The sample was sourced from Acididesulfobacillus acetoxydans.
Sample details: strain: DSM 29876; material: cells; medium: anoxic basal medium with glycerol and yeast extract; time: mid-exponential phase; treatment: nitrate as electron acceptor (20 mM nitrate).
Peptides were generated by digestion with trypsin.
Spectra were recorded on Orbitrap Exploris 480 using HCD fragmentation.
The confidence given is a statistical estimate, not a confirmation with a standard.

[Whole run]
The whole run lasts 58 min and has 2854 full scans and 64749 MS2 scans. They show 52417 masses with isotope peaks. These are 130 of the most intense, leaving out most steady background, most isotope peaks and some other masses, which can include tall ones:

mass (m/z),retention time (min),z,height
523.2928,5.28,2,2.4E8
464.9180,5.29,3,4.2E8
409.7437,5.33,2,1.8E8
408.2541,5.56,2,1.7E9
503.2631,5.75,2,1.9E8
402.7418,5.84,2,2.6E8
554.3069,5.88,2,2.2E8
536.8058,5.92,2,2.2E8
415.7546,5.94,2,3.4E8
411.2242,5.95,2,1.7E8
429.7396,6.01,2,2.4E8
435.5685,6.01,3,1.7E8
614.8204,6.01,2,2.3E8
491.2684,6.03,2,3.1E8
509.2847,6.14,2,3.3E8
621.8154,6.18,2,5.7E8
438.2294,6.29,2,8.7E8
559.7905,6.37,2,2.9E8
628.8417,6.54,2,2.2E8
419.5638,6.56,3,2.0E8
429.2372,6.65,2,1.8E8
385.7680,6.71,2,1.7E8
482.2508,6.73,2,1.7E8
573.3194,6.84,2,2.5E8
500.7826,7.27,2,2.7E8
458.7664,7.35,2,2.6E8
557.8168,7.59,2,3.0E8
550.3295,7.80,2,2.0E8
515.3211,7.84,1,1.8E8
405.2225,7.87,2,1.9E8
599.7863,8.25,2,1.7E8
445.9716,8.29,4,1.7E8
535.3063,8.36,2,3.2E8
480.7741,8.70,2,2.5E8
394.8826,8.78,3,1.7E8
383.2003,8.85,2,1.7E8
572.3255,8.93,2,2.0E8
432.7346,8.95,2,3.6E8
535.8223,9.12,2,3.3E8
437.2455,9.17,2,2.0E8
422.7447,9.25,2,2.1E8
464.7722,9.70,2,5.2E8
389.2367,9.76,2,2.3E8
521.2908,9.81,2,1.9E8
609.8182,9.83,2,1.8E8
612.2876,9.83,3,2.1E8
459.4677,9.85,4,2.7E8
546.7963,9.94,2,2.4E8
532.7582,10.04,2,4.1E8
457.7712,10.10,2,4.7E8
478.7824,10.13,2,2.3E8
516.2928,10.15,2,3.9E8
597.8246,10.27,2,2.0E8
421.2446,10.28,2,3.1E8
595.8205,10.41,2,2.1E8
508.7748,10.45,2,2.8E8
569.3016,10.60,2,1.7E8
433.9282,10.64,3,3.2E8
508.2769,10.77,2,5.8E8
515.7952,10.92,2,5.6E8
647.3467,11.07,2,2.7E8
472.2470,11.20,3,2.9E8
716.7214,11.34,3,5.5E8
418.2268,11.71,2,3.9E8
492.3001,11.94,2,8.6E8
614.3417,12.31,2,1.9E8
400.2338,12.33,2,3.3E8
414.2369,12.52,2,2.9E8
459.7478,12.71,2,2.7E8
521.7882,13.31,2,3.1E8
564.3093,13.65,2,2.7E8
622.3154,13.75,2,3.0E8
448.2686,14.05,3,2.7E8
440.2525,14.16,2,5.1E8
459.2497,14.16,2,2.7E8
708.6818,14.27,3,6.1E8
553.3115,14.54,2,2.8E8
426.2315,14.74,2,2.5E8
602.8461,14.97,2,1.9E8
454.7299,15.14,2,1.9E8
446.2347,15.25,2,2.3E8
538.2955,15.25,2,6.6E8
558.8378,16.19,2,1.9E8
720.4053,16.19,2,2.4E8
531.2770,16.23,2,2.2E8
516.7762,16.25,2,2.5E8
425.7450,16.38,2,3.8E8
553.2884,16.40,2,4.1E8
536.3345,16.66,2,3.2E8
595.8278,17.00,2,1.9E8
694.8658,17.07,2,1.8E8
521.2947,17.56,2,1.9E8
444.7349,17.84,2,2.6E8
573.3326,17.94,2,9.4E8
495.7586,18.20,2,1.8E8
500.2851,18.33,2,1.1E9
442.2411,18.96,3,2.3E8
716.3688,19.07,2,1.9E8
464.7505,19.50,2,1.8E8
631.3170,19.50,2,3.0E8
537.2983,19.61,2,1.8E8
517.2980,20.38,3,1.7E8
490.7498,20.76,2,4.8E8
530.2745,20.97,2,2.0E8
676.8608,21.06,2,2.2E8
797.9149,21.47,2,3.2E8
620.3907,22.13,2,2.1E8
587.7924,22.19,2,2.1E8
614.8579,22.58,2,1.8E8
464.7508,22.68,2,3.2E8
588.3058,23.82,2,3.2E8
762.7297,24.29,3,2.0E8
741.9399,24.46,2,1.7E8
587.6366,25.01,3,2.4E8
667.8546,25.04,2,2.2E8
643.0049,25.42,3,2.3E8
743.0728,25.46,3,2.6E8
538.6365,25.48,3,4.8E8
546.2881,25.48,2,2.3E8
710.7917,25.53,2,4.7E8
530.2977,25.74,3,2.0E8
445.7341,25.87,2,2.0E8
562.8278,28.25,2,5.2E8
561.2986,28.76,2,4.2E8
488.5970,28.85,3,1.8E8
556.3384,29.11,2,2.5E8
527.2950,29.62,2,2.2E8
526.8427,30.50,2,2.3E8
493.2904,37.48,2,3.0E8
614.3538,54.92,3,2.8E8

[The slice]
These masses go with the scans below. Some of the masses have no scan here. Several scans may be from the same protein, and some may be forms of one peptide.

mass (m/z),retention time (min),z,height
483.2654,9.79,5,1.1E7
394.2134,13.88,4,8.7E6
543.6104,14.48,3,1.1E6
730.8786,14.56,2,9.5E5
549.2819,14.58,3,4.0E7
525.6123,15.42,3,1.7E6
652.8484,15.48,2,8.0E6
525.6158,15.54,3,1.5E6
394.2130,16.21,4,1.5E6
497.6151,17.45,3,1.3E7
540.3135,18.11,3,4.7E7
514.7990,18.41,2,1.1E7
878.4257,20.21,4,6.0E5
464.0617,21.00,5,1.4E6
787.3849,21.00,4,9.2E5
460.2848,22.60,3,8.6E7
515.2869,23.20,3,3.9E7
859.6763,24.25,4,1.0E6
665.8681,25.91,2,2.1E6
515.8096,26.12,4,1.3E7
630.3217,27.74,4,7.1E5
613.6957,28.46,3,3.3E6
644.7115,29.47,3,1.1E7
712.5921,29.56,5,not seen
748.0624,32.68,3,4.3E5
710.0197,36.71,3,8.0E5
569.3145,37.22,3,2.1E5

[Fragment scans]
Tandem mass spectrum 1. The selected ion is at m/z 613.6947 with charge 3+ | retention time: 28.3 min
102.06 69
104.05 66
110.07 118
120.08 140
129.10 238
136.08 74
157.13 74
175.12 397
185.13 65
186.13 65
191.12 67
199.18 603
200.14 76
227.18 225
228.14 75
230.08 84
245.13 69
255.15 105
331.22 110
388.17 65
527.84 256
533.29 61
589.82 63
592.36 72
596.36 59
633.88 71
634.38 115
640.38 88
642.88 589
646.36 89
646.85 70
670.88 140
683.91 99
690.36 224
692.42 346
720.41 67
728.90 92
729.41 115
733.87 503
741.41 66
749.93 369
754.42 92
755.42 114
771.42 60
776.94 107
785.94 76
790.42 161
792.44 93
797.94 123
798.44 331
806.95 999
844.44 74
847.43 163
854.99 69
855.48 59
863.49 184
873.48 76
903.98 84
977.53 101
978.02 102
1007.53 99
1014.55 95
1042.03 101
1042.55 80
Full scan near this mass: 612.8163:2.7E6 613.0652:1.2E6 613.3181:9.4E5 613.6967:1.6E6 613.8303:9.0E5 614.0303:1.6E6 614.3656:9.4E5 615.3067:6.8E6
Ions assigned:
ion	m/z
y1	175.12
y2	331.22
y8^2	527.84
y9^2	592.36
y10^2	642.88
y11^2	692.42
y12^2	749.93
y13^2	806.95
y14^2	863.49
b2	227.18
y10-H2O^2	633.88
y11-NH3^2	683.91
y13-H2O^2	797.94
y13-NH3^2	798.44
y14-NH3^2	854.99
a2	199.18
internal-LN-CO	200.14
internal-LN	228.14
internal-ND	230.08
imm. E	102.06
imm. F	120.08
Suggested sequence: LLNDVTEPLLRPFRR (99%)
Source protein: YGGT family (DEACI_0172, A0A8S0X111)

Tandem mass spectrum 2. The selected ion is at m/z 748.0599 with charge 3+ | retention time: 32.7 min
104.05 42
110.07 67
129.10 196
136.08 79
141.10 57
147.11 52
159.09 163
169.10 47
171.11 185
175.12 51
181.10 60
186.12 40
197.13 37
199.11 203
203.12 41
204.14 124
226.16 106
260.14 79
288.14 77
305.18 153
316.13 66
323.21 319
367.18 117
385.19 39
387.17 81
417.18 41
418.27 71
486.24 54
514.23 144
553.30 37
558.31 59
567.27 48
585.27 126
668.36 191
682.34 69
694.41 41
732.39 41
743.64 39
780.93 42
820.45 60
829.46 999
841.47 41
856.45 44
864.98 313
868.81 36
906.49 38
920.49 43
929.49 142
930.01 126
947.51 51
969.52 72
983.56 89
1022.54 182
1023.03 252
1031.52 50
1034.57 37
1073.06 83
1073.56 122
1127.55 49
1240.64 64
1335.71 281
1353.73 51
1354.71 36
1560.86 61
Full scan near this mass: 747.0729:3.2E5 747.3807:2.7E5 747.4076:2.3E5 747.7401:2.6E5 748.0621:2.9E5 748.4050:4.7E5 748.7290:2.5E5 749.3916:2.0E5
Ions assigned: no ion series assigned
Suggested sequence: unidentified

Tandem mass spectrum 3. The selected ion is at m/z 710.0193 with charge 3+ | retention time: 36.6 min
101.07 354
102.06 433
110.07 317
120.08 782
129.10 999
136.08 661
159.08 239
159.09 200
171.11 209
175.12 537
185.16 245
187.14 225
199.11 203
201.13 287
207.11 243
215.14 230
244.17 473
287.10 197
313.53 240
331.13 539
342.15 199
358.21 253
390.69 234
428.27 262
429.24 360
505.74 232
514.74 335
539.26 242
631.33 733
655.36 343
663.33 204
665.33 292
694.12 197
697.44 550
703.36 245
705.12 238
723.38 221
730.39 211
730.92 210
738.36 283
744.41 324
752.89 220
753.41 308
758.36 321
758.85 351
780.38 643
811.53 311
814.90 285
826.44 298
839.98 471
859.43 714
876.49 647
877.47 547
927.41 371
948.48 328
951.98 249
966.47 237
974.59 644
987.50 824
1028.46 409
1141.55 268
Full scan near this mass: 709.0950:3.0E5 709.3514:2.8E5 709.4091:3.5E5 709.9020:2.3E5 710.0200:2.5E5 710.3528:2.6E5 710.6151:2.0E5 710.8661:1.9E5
Ions assigned:
ion	m/z
y2	244.17
y3	358.21
y4	429.24
y6	631.33
y7	744.41
y8	859.43
y9	987.50
b6	780.38
b6^2	390.69
b7	927.41
b8	1028.46
b8^2	514.74
b9	1141.55
y1-H2O	129.10
imm. Q	101.07
imm. F	120.08
Suggested sequence: M(+15.99)RFTLDM(+15.99)TLQDIMAANPK (99%)
Source protein: Sulfite reductase (NADPH) (DEACI_1836, A0A8S0VWS6)

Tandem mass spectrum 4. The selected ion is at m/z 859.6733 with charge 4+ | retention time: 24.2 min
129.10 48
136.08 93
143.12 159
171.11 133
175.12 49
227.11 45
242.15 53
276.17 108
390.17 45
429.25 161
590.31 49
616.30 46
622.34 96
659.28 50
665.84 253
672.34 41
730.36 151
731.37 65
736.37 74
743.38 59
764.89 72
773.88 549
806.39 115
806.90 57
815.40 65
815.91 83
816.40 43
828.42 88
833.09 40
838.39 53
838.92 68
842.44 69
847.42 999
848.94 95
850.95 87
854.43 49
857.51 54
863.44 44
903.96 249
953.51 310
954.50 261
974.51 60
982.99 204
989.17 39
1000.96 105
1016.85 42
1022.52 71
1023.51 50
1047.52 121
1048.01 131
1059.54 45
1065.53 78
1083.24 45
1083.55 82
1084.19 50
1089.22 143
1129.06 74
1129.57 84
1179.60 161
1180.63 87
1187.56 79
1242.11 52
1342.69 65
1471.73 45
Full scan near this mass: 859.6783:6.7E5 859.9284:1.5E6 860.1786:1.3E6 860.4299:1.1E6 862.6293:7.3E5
Ions assigned:
ion	m/z
y1	175.12
y2	276.17
y7	857.51
y7^2	429.25
y9	1059.54
y11^2	622.34
y12^2	665.84
y13^2	730.36
y14^2	773.88
y15^2	847.42
y16^2	903.96
y18^2	982.99
y19^2	1047.52
y20^2	1129.06
y22^2	1242.11
y22^3	828.42
y27^3	1022.52
y28^3	1065.53
y29^3	1089.22
b2	171.11
b3	242.15
b7	743.38
b9	953.51
b11	1179.60
b11^2	590.31
b12	1342.69
b13	1471.73
b13^2	736.37
b15^2	815.40
y8-H2O	954.50
y10-NH3	1129.57
y14-H2O^2	764.89
y15-H2O^2	838.39
y15-NH3^2	838.92
b15-H2O^2	806.39
b15-NH3^2	806.90
b16-NH3^2	863.44
a2	143.12
internal-PE	227.11
internal-PEY	390.17
imm. Y	136.08
b15^2 iso1	815.91
Suggested sequence: GLAETDRPLPEYEGTLFSESPSSDKRAPETR (99%)
Source protein: FtsK gamma domain protein (DEACI_2087, A0A8S0X574)

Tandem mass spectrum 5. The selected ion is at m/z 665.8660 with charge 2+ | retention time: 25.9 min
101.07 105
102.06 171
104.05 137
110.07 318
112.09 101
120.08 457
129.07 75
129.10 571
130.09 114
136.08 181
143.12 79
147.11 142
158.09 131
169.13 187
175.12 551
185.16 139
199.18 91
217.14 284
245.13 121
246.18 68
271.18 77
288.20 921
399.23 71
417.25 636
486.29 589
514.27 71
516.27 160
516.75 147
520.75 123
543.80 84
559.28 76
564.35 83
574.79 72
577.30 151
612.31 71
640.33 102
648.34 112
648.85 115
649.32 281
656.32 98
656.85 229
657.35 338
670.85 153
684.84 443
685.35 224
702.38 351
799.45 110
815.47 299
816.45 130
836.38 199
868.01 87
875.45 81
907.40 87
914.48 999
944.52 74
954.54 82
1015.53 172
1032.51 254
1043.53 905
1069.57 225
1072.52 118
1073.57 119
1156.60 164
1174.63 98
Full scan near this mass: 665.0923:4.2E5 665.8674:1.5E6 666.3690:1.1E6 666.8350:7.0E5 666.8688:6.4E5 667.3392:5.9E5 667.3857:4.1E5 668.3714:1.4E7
Ions assigned:
ion	m/z
y1	175.12
y2	288.20
y3	417.25
y6	702.38
y7	815.47
y8^2	486.29
y9^2	543.80
b2	245.13
b4	516.27
b7	799.45
b8	914.48
b9	1043.53
b10	1156.60
y1-NH3	158.09
y2-NH3	271.18
y3-H2O	399.23
y4-H2O	514.27
y6-NH3	685.35
y8-NH3	954.54
y9-NH3	1069.57
a2	217.14
a9	1015.53
prec-NH3^2	657.35
imm. E	102.06
imm. M	104.05
imm. R-NH3	112.09
Suggested sequence: MLDRLGLDELR (99%)
Source protein: Sulfite reductase (NADPH) (DEACI_1836, A0A8S0VWS6)

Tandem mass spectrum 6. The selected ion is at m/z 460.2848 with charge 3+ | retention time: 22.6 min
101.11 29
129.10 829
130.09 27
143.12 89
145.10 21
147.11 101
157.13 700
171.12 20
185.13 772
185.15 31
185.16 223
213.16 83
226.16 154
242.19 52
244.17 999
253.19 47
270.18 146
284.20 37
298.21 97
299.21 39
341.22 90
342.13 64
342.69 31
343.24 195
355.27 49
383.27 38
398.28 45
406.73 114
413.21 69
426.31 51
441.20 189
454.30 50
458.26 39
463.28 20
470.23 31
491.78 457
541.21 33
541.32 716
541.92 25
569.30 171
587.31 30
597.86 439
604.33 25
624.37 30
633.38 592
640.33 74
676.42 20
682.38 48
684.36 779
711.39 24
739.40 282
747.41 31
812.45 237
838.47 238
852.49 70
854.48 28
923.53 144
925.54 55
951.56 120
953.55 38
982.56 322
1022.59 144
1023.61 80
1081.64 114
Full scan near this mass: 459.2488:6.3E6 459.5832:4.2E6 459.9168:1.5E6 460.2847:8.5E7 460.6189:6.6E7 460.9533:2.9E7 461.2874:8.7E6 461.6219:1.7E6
Ions assigned:
ion	m/z
y1	147.11
y2	244.17
y3	343.24
y4	458.26
y6	684.36
y6^2	342.69
y7	812.45
y7^2	406.73
y8	925.54
y9	982.56
y9^2	491.78
y10	1081.64
y10^2	541.32
y11^2	597.86
y12^2	633.38
b2	185.13
b3	298.21
b5	454.30
y1-H2O	129.10
y1-NH3	130.09
y2-H2O	226.16
y5-H2O	569.30
y12-H2O^2	624.37
a2	157.13
a5	426.31
internal-GL-CO	143.12
internal-GL	171.12
internal-IV-CO	185.16
internal-IV	213.16
internal-LK	242.19
internal-IVG	270.18
internal-AIV	284.20
internal-AIVG	341.22
internal-PED	342.13
internal-IVGL	383.27
internal-VGLK	398.28
internal-PEDV	441.20
internal-KPED	470.23
imm. K	101.11
Suggested sequence: IAIVGLKPEDVPK (99%)
Source protein: Sulfite reductase (NADPH) (DEACI_1836, A0A8S0VWS6)

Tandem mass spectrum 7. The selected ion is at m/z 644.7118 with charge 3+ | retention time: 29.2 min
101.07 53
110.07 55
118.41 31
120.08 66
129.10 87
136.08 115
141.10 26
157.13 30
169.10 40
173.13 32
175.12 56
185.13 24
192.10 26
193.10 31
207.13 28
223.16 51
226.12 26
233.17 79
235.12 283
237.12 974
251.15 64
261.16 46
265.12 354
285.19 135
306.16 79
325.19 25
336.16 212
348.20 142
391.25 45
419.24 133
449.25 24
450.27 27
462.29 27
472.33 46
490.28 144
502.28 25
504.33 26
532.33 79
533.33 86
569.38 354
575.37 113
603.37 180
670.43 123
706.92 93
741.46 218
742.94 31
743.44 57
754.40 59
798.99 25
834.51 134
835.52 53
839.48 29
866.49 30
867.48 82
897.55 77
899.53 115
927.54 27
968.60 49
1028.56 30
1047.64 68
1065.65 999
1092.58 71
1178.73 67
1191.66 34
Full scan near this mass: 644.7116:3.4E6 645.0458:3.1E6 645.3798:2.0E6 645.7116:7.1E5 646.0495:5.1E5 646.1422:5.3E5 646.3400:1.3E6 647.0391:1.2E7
Ions assigned:
ion	m/z
y1	175.12
y4	472.33
y5	569.38
y5^2	285.19
y6	670.43
y7	741.46
y9	897.55
y10	968.60
y11	1065.65
y11^2	533.33
y12	1178.73
y14^2	706.92
y16^2	798.99
y17^2	834.51
b2	265.12
b3	336.16
b4	449.25
b7	754.40
b8	867.48
b11	1092.58
b12	1191.66
y11-H2O	1047.64
b5-H2O	502.28
a2	237.12
a8	839.48
internal-AP-CO	141.10
internal-AI-CO	157.13
internal-AP	169.10
internal-AI	185.13
internal-PH-CO	207.13
internal-HI-CO	223.16
internal-PAG	226.12
internal-PH	235.12
internal-HI	251.15
internal-APH	306.16
internal-PAGV	325.19
internal-PHI	348.20
internal-IAPH	419.24
imm. H	110.07
imm. Y	136.08
Suggested sequence: TYAIAPHIPAGVATPAILR (99%)
Source protein: Sulfite reductase (NADPH) (DEACI_1836, A0A8S0VWS6)

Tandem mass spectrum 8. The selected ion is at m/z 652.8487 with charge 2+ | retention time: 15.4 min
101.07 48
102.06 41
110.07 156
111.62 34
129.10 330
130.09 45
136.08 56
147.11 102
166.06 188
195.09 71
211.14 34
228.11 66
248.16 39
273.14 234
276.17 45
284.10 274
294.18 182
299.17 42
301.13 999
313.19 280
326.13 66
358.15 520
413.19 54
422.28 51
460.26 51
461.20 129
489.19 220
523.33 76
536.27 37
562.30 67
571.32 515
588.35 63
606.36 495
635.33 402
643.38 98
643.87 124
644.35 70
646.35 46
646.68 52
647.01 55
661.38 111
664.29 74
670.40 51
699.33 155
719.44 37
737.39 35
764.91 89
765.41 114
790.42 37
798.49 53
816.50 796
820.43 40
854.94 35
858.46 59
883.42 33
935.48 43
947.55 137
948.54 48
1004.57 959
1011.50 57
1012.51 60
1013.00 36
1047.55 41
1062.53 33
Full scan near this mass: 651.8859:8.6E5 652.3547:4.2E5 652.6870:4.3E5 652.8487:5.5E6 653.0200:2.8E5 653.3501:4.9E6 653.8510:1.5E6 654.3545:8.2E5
Ions assigned:
ion	m/z
y1	147.11
y2	294.18
y3	422.28
y5	606.36
y6	719.44
y7	816.50
y8	947.55
y9	1004.57
y10^2	571.32
b2	301.13
b3	358.15
b4	489.19
b6	699.33
b8	883.42
y1-H2O	129.10
y1-NH3	130.09
y2-H2O	276.17
y5-H2O	588.35
y7-H2O	798.49
a2	273.14
a4	461.20
internal-HG	195.09
internal-PL	211.14
internal-PSK	313.19
internal-HGM	326.13
internal-PSKF	460.26
internal-PLPSK	523.33
internal-PLPSKF	670.40
imm. H	110.07
imm. Y	136.08
Suggested sequence: YHGMPLPSKFK (99%)
Source protein: Sulfite reductase (NADPH) (DEACI_1836, A0A8S0VWS6)

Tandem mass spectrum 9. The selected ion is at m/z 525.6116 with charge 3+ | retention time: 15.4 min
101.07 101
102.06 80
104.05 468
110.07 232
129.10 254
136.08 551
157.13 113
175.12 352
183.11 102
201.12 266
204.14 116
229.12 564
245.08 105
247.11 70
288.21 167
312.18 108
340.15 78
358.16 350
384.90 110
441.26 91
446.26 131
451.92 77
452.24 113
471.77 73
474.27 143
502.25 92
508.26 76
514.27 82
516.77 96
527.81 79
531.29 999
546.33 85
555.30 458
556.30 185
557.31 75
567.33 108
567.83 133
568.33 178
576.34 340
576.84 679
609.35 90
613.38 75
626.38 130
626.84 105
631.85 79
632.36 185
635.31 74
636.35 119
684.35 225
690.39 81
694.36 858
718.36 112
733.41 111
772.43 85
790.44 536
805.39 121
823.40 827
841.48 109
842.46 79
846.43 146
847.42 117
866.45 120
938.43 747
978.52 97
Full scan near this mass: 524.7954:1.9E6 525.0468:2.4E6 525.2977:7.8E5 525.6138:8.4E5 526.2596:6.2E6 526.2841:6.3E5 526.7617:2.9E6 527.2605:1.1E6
Ions assigned: no ion series assigned
Suggested sequence: no peptide assigned

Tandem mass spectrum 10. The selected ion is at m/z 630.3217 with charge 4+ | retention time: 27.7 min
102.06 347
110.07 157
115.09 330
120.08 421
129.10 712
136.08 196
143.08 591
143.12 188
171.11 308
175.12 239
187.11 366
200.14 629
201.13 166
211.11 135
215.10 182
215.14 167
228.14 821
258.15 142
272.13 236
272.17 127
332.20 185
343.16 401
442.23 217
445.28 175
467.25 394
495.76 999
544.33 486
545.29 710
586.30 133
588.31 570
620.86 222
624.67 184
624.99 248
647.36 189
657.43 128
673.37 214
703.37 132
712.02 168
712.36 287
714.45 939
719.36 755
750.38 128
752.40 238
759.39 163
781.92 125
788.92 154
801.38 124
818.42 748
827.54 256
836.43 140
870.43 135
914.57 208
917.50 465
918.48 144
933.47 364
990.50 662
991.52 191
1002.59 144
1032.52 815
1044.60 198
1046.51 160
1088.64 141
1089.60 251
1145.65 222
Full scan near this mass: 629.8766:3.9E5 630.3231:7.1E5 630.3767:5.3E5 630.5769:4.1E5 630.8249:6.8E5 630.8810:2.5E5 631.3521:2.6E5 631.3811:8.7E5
Ions assigned:
ion	m/z
y1	175.12
y2	272.17
y5	544.33
y6	673.37
y7	836.43
y8	933.47
y8^2	467.25
y9	990.50
y9^2	495.76
y10^2	545.29
y14^2	759.39
y19^3	712.02
b2	143.08
b3	272.13
y7-H2O	818.42
y14-H2O^2	750.38
a2	115.09
imm. E	102.06
imm. Y	136.08
y19^3 iso1	712.36
Suggested sequence: AAEIMDKLEEEGIVGPYEGSKPR (99%)
Source protein: FtsK gamma domain protein (DEACI_2087, A0A8S0X574)
Likely co-fragmented peptide: LGSSSLGLVLAGGK (2+, m/z 629.88): b2 171.11, b3 258.15, y4 332.20, y5 445.28, y7 657.43, y8 714.45, y9 827.54, y10 914.57, y12 1088.64, y13 1145.65

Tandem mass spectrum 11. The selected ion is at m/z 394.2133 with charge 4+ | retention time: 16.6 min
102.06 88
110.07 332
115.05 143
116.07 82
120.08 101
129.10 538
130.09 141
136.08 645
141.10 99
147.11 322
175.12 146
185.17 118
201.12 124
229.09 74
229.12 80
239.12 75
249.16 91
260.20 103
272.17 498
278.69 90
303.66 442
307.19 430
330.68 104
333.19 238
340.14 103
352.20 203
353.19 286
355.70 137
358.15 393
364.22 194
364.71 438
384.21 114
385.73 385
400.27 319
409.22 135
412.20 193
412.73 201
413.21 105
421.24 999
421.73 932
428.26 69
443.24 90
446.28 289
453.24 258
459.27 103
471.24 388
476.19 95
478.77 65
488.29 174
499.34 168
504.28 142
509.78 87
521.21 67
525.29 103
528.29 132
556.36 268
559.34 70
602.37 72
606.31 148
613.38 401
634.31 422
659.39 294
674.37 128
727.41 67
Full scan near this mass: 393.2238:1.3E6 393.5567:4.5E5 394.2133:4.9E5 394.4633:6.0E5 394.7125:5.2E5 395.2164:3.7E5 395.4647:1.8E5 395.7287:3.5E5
Ions assigned:
ion	m/z
y1	175.12
y2	272.17
y3	400.27
y4	499.34
y5	556.36
y5^2	278.69
y6	613.38
y6^2	307.19
y7^2	364.22
y9^2	421.24
b3	358.15
b4	471.24
b5	634.31
y7-NH3^2	355.70
y8-NH3^2	384.21
y9-NH3^2	412.73
b3-H2O	340.14
a4	443.24
a5	606.31
prec^3	525.29
internal-GG	115.05
internal-GGN	229.09
imm. H	110.07
imm. Y	136.08
Suggested sequence: GYHLYVGGNGGVKPR (99%)
Source protein: Sulfite reductase (NADPH) (DEACI_1836, A0A8S0VWS6)

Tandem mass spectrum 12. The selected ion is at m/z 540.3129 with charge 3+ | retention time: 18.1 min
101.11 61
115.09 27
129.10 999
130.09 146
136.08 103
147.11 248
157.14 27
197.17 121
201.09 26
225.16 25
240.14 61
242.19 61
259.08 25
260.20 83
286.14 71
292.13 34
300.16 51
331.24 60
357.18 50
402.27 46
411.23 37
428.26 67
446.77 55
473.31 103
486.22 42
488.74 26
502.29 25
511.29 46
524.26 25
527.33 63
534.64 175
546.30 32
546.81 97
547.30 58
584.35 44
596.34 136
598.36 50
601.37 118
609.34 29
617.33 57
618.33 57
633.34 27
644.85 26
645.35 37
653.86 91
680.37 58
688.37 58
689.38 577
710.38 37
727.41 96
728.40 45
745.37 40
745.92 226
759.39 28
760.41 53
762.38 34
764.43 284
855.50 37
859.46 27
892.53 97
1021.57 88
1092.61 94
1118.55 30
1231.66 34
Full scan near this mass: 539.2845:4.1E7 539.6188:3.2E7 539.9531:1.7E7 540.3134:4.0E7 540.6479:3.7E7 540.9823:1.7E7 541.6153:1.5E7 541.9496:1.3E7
Ions assigned:
ion	m/z
y1	147.11
y2	260.20
y3	331.24
y4	402.27
y5	473.31
y6	601.37
y7	764.43
y8	892.53
y8^2	446.77
y9	1021.57
y9^2	511.29
y10	1092.61
y10^2	546.81
y11^2	596.34
y12^2	653.86
y13^2	689.38
y14^2	745.92
b2	242.19
b4	428.26
b5	527.33
b6	598.36
b7	727.41
b8	855.50
b11^2	609.34
b12^2	644.85
b13^2	680.37
y1-H2O	129.10
y1-NH3	130.09
y6-NH3	584.35
y9-H2O^2	502.29
y12-NH3^2	645.35
b2-NH3	225.16
b4-NH3	411.23
b7-NH3	710.38
b14-NH3^2	728.40
a1	101.11
prec-NH3^3	534.64
internal-AE	201.09
internal-ADV	286.14
internal-IAD	300.16
internal-ADVA	357.18
imm. Y	136.08
Suggested sequence: KIADVAEKYQAAALK (99%)
Source protein: Sulfite reductase (NADPH) (DEACI_1836, A0A8S0VWS6)

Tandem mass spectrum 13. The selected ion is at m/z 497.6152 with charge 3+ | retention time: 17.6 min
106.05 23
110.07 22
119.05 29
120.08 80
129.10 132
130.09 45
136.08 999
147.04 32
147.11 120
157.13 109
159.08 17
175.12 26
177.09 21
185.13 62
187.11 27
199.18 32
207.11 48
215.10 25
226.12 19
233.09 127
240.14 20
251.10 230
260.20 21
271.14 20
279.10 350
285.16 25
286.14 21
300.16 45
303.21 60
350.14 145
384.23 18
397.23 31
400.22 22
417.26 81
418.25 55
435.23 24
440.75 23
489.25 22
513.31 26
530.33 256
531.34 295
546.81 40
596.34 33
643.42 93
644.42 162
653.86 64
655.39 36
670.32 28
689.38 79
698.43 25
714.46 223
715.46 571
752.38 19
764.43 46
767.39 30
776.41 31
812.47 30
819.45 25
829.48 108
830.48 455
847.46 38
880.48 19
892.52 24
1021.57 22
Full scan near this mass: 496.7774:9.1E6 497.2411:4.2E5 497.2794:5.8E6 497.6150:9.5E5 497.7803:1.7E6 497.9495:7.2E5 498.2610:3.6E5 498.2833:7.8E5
Compared with scan 12, this peptide measures about 128.09 Da lighter. The peaks in common include scan 12's y2, y7, y8, y9, y10^2, y11^2, y12^2 and y13^2. Moved by the same mass: scan 12's b4 to 300.16 (b3 here).
Ions assigned:
ion	m/z
y1	147.11
y2	260.20
y7	764.43
y8	892.52
y9	1021.57
y10^2	546.81
y11^2	596.34
y12^2	653.86
y13^2	689.38
b2	185.13
b3	300.16
y1-H2O	129.10
y1-NH3	130.09
a2	157.13
internal-QAA	271.14
internal-ADV	286.14
imm. Y	136.08
Suggested sequence: IADVAEKYQAAALK (95%)
Source protein: Sulfite reductase (NADPH) (DEACI_1836, A0A8S0VWS6)
Likely co-fragmented peptide: YDAIINGVK (2+, m/z 496.78): b2 279.10, y3 303.21, b3 350.14, y5 530.33, y6 643.42, y7 714.46, y8 829.48

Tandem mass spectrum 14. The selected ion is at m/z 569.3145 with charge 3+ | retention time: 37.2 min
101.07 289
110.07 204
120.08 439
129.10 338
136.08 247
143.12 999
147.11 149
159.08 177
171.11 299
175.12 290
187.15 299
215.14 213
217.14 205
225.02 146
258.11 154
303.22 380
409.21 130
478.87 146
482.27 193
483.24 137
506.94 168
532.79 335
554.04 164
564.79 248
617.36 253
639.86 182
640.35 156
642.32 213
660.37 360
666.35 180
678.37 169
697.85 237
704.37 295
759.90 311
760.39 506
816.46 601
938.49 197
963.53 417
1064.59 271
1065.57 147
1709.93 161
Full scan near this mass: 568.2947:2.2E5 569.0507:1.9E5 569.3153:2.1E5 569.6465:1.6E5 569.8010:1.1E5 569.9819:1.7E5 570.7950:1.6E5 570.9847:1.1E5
Ions assigned:
ion	m/z
y1	175.12
y2	303.22
y5	660.37
y7	816.46
y8	963.53
y8^2	482.27
y9	1064.59
y9^2	532.79
y11^2	639.86
y12^2	704.37
b2	171.11
y13-NH3^2	759.90
a2	143.12
internal-TL-CO	187.15
internal-TL	215.14
internal-QE	258.11
imm. Q	101.07
imm. F	120.08
Suggested sequence: GLQETLTFGVELDKR (99%)
Source protein: Sulfite reductase (NADPH) (DEACI_1836, A0A8S0VWS6)

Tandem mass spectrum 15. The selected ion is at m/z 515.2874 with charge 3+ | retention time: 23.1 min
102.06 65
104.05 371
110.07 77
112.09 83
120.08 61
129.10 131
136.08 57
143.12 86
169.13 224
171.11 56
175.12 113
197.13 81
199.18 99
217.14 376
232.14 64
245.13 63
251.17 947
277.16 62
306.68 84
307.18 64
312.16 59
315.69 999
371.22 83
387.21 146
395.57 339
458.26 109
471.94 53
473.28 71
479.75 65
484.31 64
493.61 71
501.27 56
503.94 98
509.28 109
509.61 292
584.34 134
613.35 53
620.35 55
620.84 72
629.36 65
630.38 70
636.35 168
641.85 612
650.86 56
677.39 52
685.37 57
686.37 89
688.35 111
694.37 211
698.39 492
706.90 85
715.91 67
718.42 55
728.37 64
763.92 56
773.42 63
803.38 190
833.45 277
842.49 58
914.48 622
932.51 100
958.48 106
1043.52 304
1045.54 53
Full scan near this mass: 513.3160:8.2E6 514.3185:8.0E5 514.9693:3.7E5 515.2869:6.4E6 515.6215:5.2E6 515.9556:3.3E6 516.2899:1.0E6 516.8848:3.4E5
Relative to scan 5, this peptide measures about 213.12 Da heavier. Recurring here: that scan's b2, b8, b9 and y1. Shifted by that mass: that scan's y3 to 630.38 (y5 here).
Ions assigned:
ion	m/z
y1	175.12
y2	232.14
y4^2	251.17
y5	630.38
y5^2	315.69
y8^2	458.26
y10^3	395.57
y12^2	706.90
b2	245.13
b6	686.37
b8	914.48
b9	1043.52
b12^2	685.37
y3-NH3	371.22
y4-NH3	484.31
y5-NH3	613.35
y5-H2O^2	306.68
y5-NH3^2	307.18
y6-NH3	728.37
y10-NH3^2	584.34
y11-NH3^2	641.85
y12-NH3^2	698.39
a2	217.14
prec-H2O^3	509.28
prec-NH3^3	509.61
internal-LG-CO	143.12
internal-LG	171.11
imm. E	102.06
imm. M	104.05
imm. R-NH3	112.09
Suggested sequence: MLDRLGLDELRGR (99%)
Source protein: Sulfite reductase (NADPH) (DEACI_1836, A0A8S0VWS6)

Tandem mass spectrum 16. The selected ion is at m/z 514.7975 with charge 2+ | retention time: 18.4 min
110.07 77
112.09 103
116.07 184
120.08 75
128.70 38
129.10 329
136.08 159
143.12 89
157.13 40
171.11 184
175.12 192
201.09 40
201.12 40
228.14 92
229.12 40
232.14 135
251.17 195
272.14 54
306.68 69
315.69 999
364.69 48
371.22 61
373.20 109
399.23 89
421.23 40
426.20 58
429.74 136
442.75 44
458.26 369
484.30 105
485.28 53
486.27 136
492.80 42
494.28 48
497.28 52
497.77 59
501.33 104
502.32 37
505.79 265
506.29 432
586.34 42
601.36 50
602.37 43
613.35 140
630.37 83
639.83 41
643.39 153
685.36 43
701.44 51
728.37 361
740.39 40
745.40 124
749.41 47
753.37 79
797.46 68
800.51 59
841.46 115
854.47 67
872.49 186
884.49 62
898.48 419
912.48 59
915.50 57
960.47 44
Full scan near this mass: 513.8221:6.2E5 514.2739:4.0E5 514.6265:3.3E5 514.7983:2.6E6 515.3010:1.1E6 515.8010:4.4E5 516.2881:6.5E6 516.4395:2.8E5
Relative to scan 15, this peptide measures about 515.26 Da lighter. Recurring here: that scan's y1, y2, y4^2, y5, y5^2 and y8^2. Shifted by that mass: scan 15's b6 to 171.11 (b2 here), b8 to 399.23 (b4 here).
Ions assigned:
ion	m/z
y1	175.12
y2	232.14
y4	501.33
y4^2	251.17
y5	630.37
y5^2	315.69
y6	745.40
y6^2	373.20
y7^2	429.74
y8	915.50
y8^2	458.26
b2	171.11
b4	399.23
b7	797.46
b8	854.47
y3-NH3	371.22
y4-NH3	484.30
y5-NH3	613.35
y5-H2O^2	306.68
y6-NH3	728.37
y6-NH3^2	364.69
y7-NH3	841.46
y7-NH3^2	421.23
y8-NH3	898.48
a2	143.12
prec-H2O^2	505.79
prec-NH3^2	506.29
internal-LD-CO	201.12
internal-LD	229.12
imm. R-NH3	112.09
Suggested sequence: LGLDELRGR (99%)
Source protein: Sulfite reductase (NADPH) (DEACI_1836, A0A8S0VWS6)

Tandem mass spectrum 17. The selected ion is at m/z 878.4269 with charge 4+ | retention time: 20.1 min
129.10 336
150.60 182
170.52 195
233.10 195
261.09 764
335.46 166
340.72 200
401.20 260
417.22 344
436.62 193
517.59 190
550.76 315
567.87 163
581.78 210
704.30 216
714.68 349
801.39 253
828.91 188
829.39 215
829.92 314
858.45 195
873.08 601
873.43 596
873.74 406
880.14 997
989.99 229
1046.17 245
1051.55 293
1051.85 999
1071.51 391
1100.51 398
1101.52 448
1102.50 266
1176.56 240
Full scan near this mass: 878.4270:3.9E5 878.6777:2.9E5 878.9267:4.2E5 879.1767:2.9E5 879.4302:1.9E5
Ions assigned:
ion	m/z
y5	417.22
y8	704.30
y12	1100.51
y12^2	550.76
y17^2	828.91
b2	261.09
a2	233.10
y12 iso1	1101.52
Suggested sequence: MEVPPEKHPDPLPQGSDPVKMTPVAEDGDGAGGR (60%)
Source protein: FtsK gamma domain protein (DEACI_2087, A0A8S0X574), if the peptide is right

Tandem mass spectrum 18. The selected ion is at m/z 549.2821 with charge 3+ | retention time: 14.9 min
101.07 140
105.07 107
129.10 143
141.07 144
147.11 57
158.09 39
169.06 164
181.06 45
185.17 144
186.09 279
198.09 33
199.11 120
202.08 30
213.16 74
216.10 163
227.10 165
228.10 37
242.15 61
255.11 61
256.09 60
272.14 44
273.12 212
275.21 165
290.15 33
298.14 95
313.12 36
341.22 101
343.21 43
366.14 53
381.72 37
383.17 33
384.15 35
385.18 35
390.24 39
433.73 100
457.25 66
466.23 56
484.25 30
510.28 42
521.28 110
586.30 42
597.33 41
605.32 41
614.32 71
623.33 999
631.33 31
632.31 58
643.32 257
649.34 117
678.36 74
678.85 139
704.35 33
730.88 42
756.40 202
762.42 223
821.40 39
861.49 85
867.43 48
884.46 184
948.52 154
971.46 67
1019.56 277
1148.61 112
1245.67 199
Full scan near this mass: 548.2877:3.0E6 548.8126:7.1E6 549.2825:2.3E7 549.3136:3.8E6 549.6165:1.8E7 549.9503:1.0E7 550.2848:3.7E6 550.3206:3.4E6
Ions assigned:
ion	m/z
y1	147.11
y2	275.21
y3	390.24
y4	521.28
y5	649.34
y6	762.42
y6^2	381.72
y7	861.49
y8	948.52
y9	1019.56
y9^2	510.28
y10	1148.61
y11	1245.67
y11^2	623.33
y13^2	730.88
b2	186.09
b3	273.12
y1-H2O	129.10
y5-H2O	631.33
y5-NH3	632.31
y11-H2O^2	614.32
y12-H2O^2	678.36
y12-NH3^2	678.85
b2-NH3	169.06
b3-H2O	255.11
b3-NH3	256.09
b4-H2O	383.17
b4-NH3	384.15
a2	158.09
internal-SQ-H2O	198.09
internal-PE-CO	199.11
internal-NS	202.08
internal-SQ	216.10
internal-PE	227.10
internal-LQ	242.15
internal-PEA	298.14
internal-PEAS	385.18
internal-PEASV	484.25
internal-PEASVL	597.33
imm. Q	101.07
Suggested sequence: ANSQPEASVLQMDKK (99%)
Source protein: Sulfite reductase (NADPH) (DEACI_1836, A0A8S0VWS6)
Likely co-fragmented peptide: VIQLGENPAR (2+, m/z 548.81): b2 213.16, b3 341.22, y3 343.21, y4 457.25, y5 586.30, y6 643.32, y7 756.40, y8 884.46

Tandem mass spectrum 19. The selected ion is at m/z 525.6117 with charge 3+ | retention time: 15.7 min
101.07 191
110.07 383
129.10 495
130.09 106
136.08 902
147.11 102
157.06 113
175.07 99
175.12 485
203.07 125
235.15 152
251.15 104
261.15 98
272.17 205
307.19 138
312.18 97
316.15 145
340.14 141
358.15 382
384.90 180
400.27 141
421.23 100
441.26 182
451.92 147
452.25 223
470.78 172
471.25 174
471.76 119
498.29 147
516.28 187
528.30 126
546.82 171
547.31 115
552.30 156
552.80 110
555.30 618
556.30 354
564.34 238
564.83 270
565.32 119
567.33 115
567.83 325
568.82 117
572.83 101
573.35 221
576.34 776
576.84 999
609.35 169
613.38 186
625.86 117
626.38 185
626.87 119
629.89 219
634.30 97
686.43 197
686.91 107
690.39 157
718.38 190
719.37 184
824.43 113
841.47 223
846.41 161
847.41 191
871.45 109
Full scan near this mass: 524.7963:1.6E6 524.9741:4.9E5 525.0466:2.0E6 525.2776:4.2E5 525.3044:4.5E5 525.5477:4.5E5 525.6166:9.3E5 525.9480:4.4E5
Ions assigned:
ion	m/z
y1	175.12
y2	272.17
y3	400.27
y6	613.38
y6^2	307.19
y9	841.47
y9^2	421.23
y10^2	470.78
y11^2	552.30
y13^3	451.92
b3	358.15
b5	634.30
b8	847.41
y9-NH3	824.43
b3-H2O	340.14
imm. H	110.07
imm. Y	136.08
y13^3 iso1	452.25
Suggested sequence: GYHLYVGGNGGVKPR selected as M+1 (70%)
Source protein: Sulfite reductase (NADPH) (DEACI_1836, A0A8S0VWS6), if the peptide is right

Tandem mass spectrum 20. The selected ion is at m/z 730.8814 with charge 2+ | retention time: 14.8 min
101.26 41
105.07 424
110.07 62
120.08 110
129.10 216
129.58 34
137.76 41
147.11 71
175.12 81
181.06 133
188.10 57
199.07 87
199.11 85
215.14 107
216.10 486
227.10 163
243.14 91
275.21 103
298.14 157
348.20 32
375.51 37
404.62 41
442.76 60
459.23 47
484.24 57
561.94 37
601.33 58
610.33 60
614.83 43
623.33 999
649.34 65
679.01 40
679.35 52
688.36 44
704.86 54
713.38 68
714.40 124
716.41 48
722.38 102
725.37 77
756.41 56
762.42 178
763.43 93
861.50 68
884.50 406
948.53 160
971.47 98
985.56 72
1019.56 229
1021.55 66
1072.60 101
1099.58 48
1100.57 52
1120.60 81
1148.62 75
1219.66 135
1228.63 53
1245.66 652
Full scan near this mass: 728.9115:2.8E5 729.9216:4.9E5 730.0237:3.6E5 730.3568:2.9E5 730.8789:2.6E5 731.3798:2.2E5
Compared with scan 18, this peptide measures about 185.08 Da lighter. The two peak together, so the shorter may have broken off the longer in the ion source. Recurring here: that scan's y5, y6, y7, y8, y9, y10, y11 and y11^2.
Ions assigned:
ion	m/z
y1	147.11
y2	275.21
y5	649.34
y6	762.42
y7	861.50
y8	948.53
y9	1019.56
y10	1148.62
y11	1245.66
y11^2	623.33
b2	216.10
y1-H2O	129.10
y11-NH3	1228.63
y11-NH3^2	614.83
b2-NH3	199.07
a2	188.10
internal-PE-CO	199.11
internal-PE	227.10
internal-PEA	298.14
internal-PEASV	484.24
Suggested sequence: SQPEASVLQMDKK (99%)
Source protein: Sulfite reductase (NADPH) (DEACI_1836, A0A8S0VWS6)

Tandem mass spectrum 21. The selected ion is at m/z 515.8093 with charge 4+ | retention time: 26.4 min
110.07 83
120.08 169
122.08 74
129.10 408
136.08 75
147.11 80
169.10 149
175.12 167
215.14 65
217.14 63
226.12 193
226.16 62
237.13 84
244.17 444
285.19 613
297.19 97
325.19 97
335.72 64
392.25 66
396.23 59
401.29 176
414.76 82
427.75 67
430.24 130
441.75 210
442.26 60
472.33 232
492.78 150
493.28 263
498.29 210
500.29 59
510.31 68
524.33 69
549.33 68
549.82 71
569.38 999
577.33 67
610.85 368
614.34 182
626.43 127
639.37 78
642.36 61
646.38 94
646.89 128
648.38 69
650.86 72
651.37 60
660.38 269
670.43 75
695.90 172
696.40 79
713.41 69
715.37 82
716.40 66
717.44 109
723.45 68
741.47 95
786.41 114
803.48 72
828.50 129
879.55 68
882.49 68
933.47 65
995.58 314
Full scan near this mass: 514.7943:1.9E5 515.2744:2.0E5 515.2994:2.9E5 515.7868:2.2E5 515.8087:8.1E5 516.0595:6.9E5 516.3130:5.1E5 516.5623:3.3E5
Relative to scan 7, this peptide measures about 128.09 Da heavier. The peaks in common include scan 7's y1, y4, y5, y5^2, y6 and y7. Shifted by that mass: that scan's b4 to 577.33 (b5 here), b7 to 882.49 (b8 here), b8 to 995.58 (b9 here).
Ions assigned:
ion	m/z
y1	175.12
y3	401.29
y4	472.33
y5	569.38
y5^2	285.19
y6	670.43
y6^2	335.72
y7	741.47
b5	577.33
b6	648.38
b8	882.49
b8^2	441.75
b9	995.58
b9^2	498.29
b12^2	610.85
b13^2	660.38
b14^2	695.90
y7-H2O	723.45
y9-H2O	879.55
y11-H2O^2	524.33
b13-H2O^2	651.37
internal-AP	169.10
internal-PAG	226.12
internal-PAGV	325.19
internal-PAGVA	396.23
imm. H	110.07
imm. Y	136.08
Suggested sequence: KTYAIAPHIPAGVATPAILR (99%)
Source protein: Sulfite reductase (NADPH) (DEACI_1836, A0A8S0VWS6)

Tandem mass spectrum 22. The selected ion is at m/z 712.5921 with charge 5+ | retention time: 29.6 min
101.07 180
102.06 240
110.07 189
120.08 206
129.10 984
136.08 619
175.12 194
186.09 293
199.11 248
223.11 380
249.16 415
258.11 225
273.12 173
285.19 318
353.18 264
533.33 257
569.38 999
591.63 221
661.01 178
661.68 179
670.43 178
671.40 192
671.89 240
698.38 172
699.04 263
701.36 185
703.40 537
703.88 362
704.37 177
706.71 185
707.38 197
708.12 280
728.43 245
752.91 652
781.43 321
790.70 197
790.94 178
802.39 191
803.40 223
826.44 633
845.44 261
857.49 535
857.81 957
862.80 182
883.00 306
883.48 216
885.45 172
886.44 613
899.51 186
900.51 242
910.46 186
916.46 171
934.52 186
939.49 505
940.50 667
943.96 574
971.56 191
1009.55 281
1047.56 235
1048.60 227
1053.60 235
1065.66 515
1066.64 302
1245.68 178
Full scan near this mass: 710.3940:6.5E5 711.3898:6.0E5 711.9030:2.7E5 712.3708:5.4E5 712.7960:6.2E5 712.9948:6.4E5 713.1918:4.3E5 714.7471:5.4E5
Compared with scan 21, this peptide measures about 1498.72 Da heavier. Shared peaks include that scan's y1, y5, y5^2 and y6.
Ions assigned:
ion	m/z
y1	175.12
y5	569.38
y5^2	285.19
y6	670.43
y11	1065.66
y11^2	533.33
y30^3	1053.60
b2	186.09
b3	273.12
imm. Q	101.07
imm. E	102.06
imm. H	110.07
imm. Y	136.08
Suggested sequence: ANSQPEASVLQMDKKTYAIAPHIPAGVATPAILR (60%)
Source protein: Sulfite reductase (NADPH) (DEACI_1836, A0A8S0VWS6), if the peptide is right

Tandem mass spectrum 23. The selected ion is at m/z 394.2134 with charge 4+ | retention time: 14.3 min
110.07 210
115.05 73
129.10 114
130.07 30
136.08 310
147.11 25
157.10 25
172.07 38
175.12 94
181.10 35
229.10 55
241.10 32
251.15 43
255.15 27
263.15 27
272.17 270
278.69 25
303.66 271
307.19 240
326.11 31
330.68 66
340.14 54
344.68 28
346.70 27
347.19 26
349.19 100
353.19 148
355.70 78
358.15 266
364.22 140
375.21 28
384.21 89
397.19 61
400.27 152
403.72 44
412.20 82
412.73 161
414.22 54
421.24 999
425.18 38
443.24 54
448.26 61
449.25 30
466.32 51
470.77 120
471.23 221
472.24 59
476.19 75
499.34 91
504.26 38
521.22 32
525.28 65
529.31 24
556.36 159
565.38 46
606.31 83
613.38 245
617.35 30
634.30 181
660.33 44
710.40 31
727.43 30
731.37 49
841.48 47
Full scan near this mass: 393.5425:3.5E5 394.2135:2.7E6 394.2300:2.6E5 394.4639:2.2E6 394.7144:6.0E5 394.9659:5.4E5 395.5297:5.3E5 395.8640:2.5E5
The same precursor as scan 11, but 2 min earlier. Recurring here: that scan's y3, y4, y5, y5^2, y6, y6^2, y7^2 and y9^2.
Ions assigned:
ion	m/z
y1	175.12
y2	272.17
y3	400.27
y4	499.34
y5	556.36
y5^2	278.69
y6	613.38
y6^2	307.19
y7	727.43
y7^2	364.22
y9	841.48
y9^2	421.24
y10^2	470.77
b3	358.15
b5	634.30
y2-NH3	255.15
y7-NH3	710.40
y7-NH3^2	355.70
y8-NH3^2	384.21
y9-NH3^2	412.73
b3-H2O	340.14
a5	606.31
prec^3	525.28
internal-GG	115.05
internal-VG-CO	129.10
internal-VG	157.10
internal-GN	172.07
internal-GGN	229.10
internal-HL	251.15
internal-YHL	414.22
imm. H	110.07
imm. Y	136.08
Suggested sequence: GYHLYVGGNGGVKPR (99%)
Source protein: Sulfite reductase (NADPH) (DEACI_1836, A0A8S0VWS6)

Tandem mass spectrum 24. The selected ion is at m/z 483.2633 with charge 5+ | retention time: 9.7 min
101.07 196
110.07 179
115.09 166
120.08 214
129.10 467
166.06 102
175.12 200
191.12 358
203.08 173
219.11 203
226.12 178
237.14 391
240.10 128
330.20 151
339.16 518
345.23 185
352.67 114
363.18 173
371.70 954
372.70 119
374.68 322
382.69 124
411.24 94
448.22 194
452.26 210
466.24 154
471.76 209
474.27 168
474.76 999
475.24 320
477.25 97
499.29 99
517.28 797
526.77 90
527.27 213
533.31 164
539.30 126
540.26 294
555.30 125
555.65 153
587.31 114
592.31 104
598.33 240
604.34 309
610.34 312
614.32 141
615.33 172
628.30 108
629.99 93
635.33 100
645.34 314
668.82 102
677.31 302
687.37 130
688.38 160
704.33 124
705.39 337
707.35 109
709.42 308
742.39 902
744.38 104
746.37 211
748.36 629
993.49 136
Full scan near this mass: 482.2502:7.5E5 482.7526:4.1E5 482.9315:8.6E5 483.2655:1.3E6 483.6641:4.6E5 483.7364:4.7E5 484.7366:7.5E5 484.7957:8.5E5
Ions assigned:
ion	m/z
y1	175.12
y4	499.29
y5	614.32
y8^2	471.76
y15^3	598.33
b2	237.14
b11^2	615.33
y9-H2O^2	526.77
y9-NH3^2	527.27
imm. Q	101.07
imm. H	110.07
Suggested sequence: VHPGTQEVRPQIQAEKDQPVR (90%)
Source protein: FtsK gamma domain protein (DEACI_2087, A0A8S0X574)
Likely co-fragmented peptide: KYLQATPQGDVAR (3+, m/z 482.93): y3 345.23, y5 517.28, b4 533.31, y6 645.34, y7 742.39

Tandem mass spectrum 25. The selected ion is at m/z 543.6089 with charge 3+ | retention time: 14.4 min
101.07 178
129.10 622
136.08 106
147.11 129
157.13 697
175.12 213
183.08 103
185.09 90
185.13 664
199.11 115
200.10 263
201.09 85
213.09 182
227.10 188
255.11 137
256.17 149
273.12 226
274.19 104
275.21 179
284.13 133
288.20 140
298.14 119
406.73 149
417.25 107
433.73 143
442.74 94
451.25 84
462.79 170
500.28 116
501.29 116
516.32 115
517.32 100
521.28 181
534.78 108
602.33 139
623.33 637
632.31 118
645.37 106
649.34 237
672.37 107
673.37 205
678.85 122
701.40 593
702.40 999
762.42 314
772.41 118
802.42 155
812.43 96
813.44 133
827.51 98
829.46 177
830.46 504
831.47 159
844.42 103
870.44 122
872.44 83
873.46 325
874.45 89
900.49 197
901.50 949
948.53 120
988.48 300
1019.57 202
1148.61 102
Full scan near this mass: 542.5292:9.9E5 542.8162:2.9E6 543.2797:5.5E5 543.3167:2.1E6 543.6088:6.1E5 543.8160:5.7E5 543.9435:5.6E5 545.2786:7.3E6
Compared with scan 18, the neutral mass is about 17.02 Da lighter. Recurring here: that scan's y2, y4, y5, y6, y8, y9, y10 and y11^2.
Ions assigned:
ion	m/z
y1	147.11
y2	275.21
y4	521.28
y5	649.34
y6	762.42
y8	948.53
y9	1019.57
y10	1148.61
y11^2	623.33
y12^2	678.85
b3	273.12
y1-H2O	129.10
y5-NH3	632.31
b3-H2O	255.11
imm. Q	101.07
Suggested sequence: ANSQ(-17.03)PEASVLQMDKK (90%)
Source protein: Sulfite reductase (NADPH) (DEACI_1836, A0A8S0VWS6)

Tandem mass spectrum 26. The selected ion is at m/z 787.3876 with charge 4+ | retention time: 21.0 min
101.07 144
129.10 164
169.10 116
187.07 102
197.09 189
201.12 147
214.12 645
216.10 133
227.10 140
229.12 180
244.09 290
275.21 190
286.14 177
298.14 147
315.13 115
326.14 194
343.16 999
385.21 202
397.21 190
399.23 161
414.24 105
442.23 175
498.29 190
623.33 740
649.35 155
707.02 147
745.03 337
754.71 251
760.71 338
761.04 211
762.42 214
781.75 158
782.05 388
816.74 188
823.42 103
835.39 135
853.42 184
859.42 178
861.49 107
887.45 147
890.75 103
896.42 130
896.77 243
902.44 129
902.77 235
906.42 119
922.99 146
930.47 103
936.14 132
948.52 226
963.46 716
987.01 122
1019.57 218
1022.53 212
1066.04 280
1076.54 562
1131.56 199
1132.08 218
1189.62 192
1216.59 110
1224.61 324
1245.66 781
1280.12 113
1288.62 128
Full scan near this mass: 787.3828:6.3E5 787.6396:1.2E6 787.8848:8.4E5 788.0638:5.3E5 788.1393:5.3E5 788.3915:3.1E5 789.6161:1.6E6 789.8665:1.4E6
Compared with scan 18, the neutral mass is about 1500.70 Da heavier. The peaks in common include scan 18's y2, y5, y6, y7, y8, y9, y11 and y11^2.
Ions assigned:
ion	m/z
y2	275.21
y5	649.35
y6	762.42
y7	861.49
y8	948.52
y9	1019.57
y11	1245.66
y11^2	623.33
y15^2	823.42
y16^2	887.45
y17^2	922.99
y18^2	987.01
y19^2	1022.53
y20^2	1066.04
y21^2	1131.56
y21^3	754.71
y23^2	1224.61
y23^3	816.74
y24^2	1288.62
y24^3	859.42
y25^3	902.44
b2	214.12
b3	343.16
b4	442.23
y1-H2O	129.10
y24-NH3^2	1280.12
b2-NH3	197.09
b3-NH3	326.14
b16-NH3^2	835.39
a4	414.24
internal-GE	187.07
internal-EV-CO	201.12
internal-SQ	216.10
internal-PE	227.10
internal-EV	229.12
internal-NE	244.09
internal-PEA	298.14
internal-EQG	315.13
imm. Q	101.07
y25^3 iso1	902.77
Suggested sequence: VNEVEQGEMSAQAKANSQPEASVLQMDKK (99%)
Source protein: Sulfite reductase (NADPH) (DEACI_1836, A0A8S0VWS6)

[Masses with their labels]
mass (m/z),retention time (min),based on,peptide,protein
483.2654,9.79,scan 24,VHPGTQEVRPQIQAEKDQPVR,FtsK gamma domain protein (A0A8S0X574)
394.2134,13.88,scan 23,GYHLYVGGNGGVKPR,Sulfite reductase (NADPH) (A0A8S0VWS6)
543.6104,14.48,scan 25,ANSQ(-17.03)PEASVLQMDKK,Sulfite reductase (NADPH) (A0A8S0VWS6)
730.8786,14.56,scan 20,SQPEASVLQMDKK,Sulfite reductase (NADPH) (A0A8S0VWS6)
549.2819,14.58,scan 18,ANSQPEASVLQMDKK,Sulfite reductase (NADPH) (A0A8S0VWS6)
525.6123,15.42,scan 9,unknown,-
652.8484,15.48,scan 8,YHGMPLPSKFK,Sulfite reductase (NADPH) (A0A8S0VWS6)
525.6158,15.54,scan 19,GYHLYVGGNGGVKPR selected as M+1 (uncertain),"Sulfite reductase (NADPH) (A0A8S0VWS6), if the peptide is right"
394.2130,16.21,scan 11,GYHLYVGGNGGVKPR,Sulfite reductase (NADPH) (A0A8S0VWS6)
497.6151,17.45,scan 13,IADVAEKYQAAALK,Sulfite reductase (NADPH) (A0A8S0VWS6)
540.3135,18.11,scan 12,KIADVAEKYQAAALK,Sulfite reductase (NADPH) (A0A8S0VWS6)
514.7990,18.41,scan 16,LGLDELRGR,Sulfite reductase (NADPH) (A0A8S0VWS6)
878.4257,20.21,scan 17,MEVPPEKHPDPLPQGSDPVKMTPVAEDGDGAGGR (uncertain),"FtsK gamma domain protein (A0A8S0X574), if the peptide is right"
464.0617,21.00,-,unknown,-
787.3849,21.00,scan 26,VNEVEQGEMSAQAKANSQPEASVLQMDKK,Sulfite reductase (NADPH) (A0A8S0VWS6)
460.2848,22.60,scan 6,IAIVGLKPEDVPK,Sulfite reductase (NADPH) (A0A8S0VWS6)
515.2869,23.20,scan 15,MLDRLGLDELRGR,Sulfite reductase (NADPH) (A0A8S0VWS6)
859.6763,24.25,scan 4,GLAETDRPLPEYEGTLFSESPSSDKRAPETR,FtsK gamma domain protein (A0A8S0X574)
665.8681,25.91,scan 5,MLDRLGLDELR,Sulfite reductase (NADPH) (A0A8S0VWS6)
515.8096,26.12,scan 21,KTYAIAPHIPAGVATPAILR,Sulfite reductase (NADPH) (A0A8S0VWS6)
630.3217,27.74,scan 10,AAEIMDKLEEEGIVGPYEGSKPR,FtsK gamma domain protein (A0A8S0X574)
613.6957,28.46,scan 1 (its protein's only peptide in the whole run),LLNDVTEPLLRPFRR,YGGT family (A0A8S0X111) (rests on one peptide)
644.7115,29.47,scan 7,TYAIAPHIPAGVATPAILR,Sulfite reductase (NADPH) (A0A8S0VWS6)
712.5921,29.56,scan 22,ANSQPEASVLQMDKKTYAIAPHIPAGVATPAILR (uncertain),"Sulfite reductase (NADPH) (A0A8S0VWS6), if the peptide is right"
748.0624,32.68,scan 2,unknown,-
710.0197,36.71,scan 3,M(+15.99)RFTLDM(+15.99)TLQDIMAANPK,Sulfite reductase (NADPH) (A0A8S0VWS6)
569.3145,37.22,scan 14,GLQETLTFGVELDKR,Sulfite reductase (NADPH) (A0A8S0VWS6)

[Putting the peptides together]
- Scans 3, 5, 6, 7, 8, 11, 12, 13, 14, 15, 16, 18, 20, 21, 23, 25 and 26: 15 peptides of Sulfite reductase (NADPH) (DEACI_1836, A0A8S0VWS6). These scans cover residues 1-18, 59-121, 128-140, 172-197, 223-237 and 275-287 of its 300 residues. Scans 19 and 22 may belong here too.
- Scans 4, 10 and 24: 3 peptides of FtsK gamma domain protein (DEACI_2087, A0A8S0X574). These scans cover residues 102-132, 287-307 and 442-464 of its 481 residues. Scan 17 may belong here too.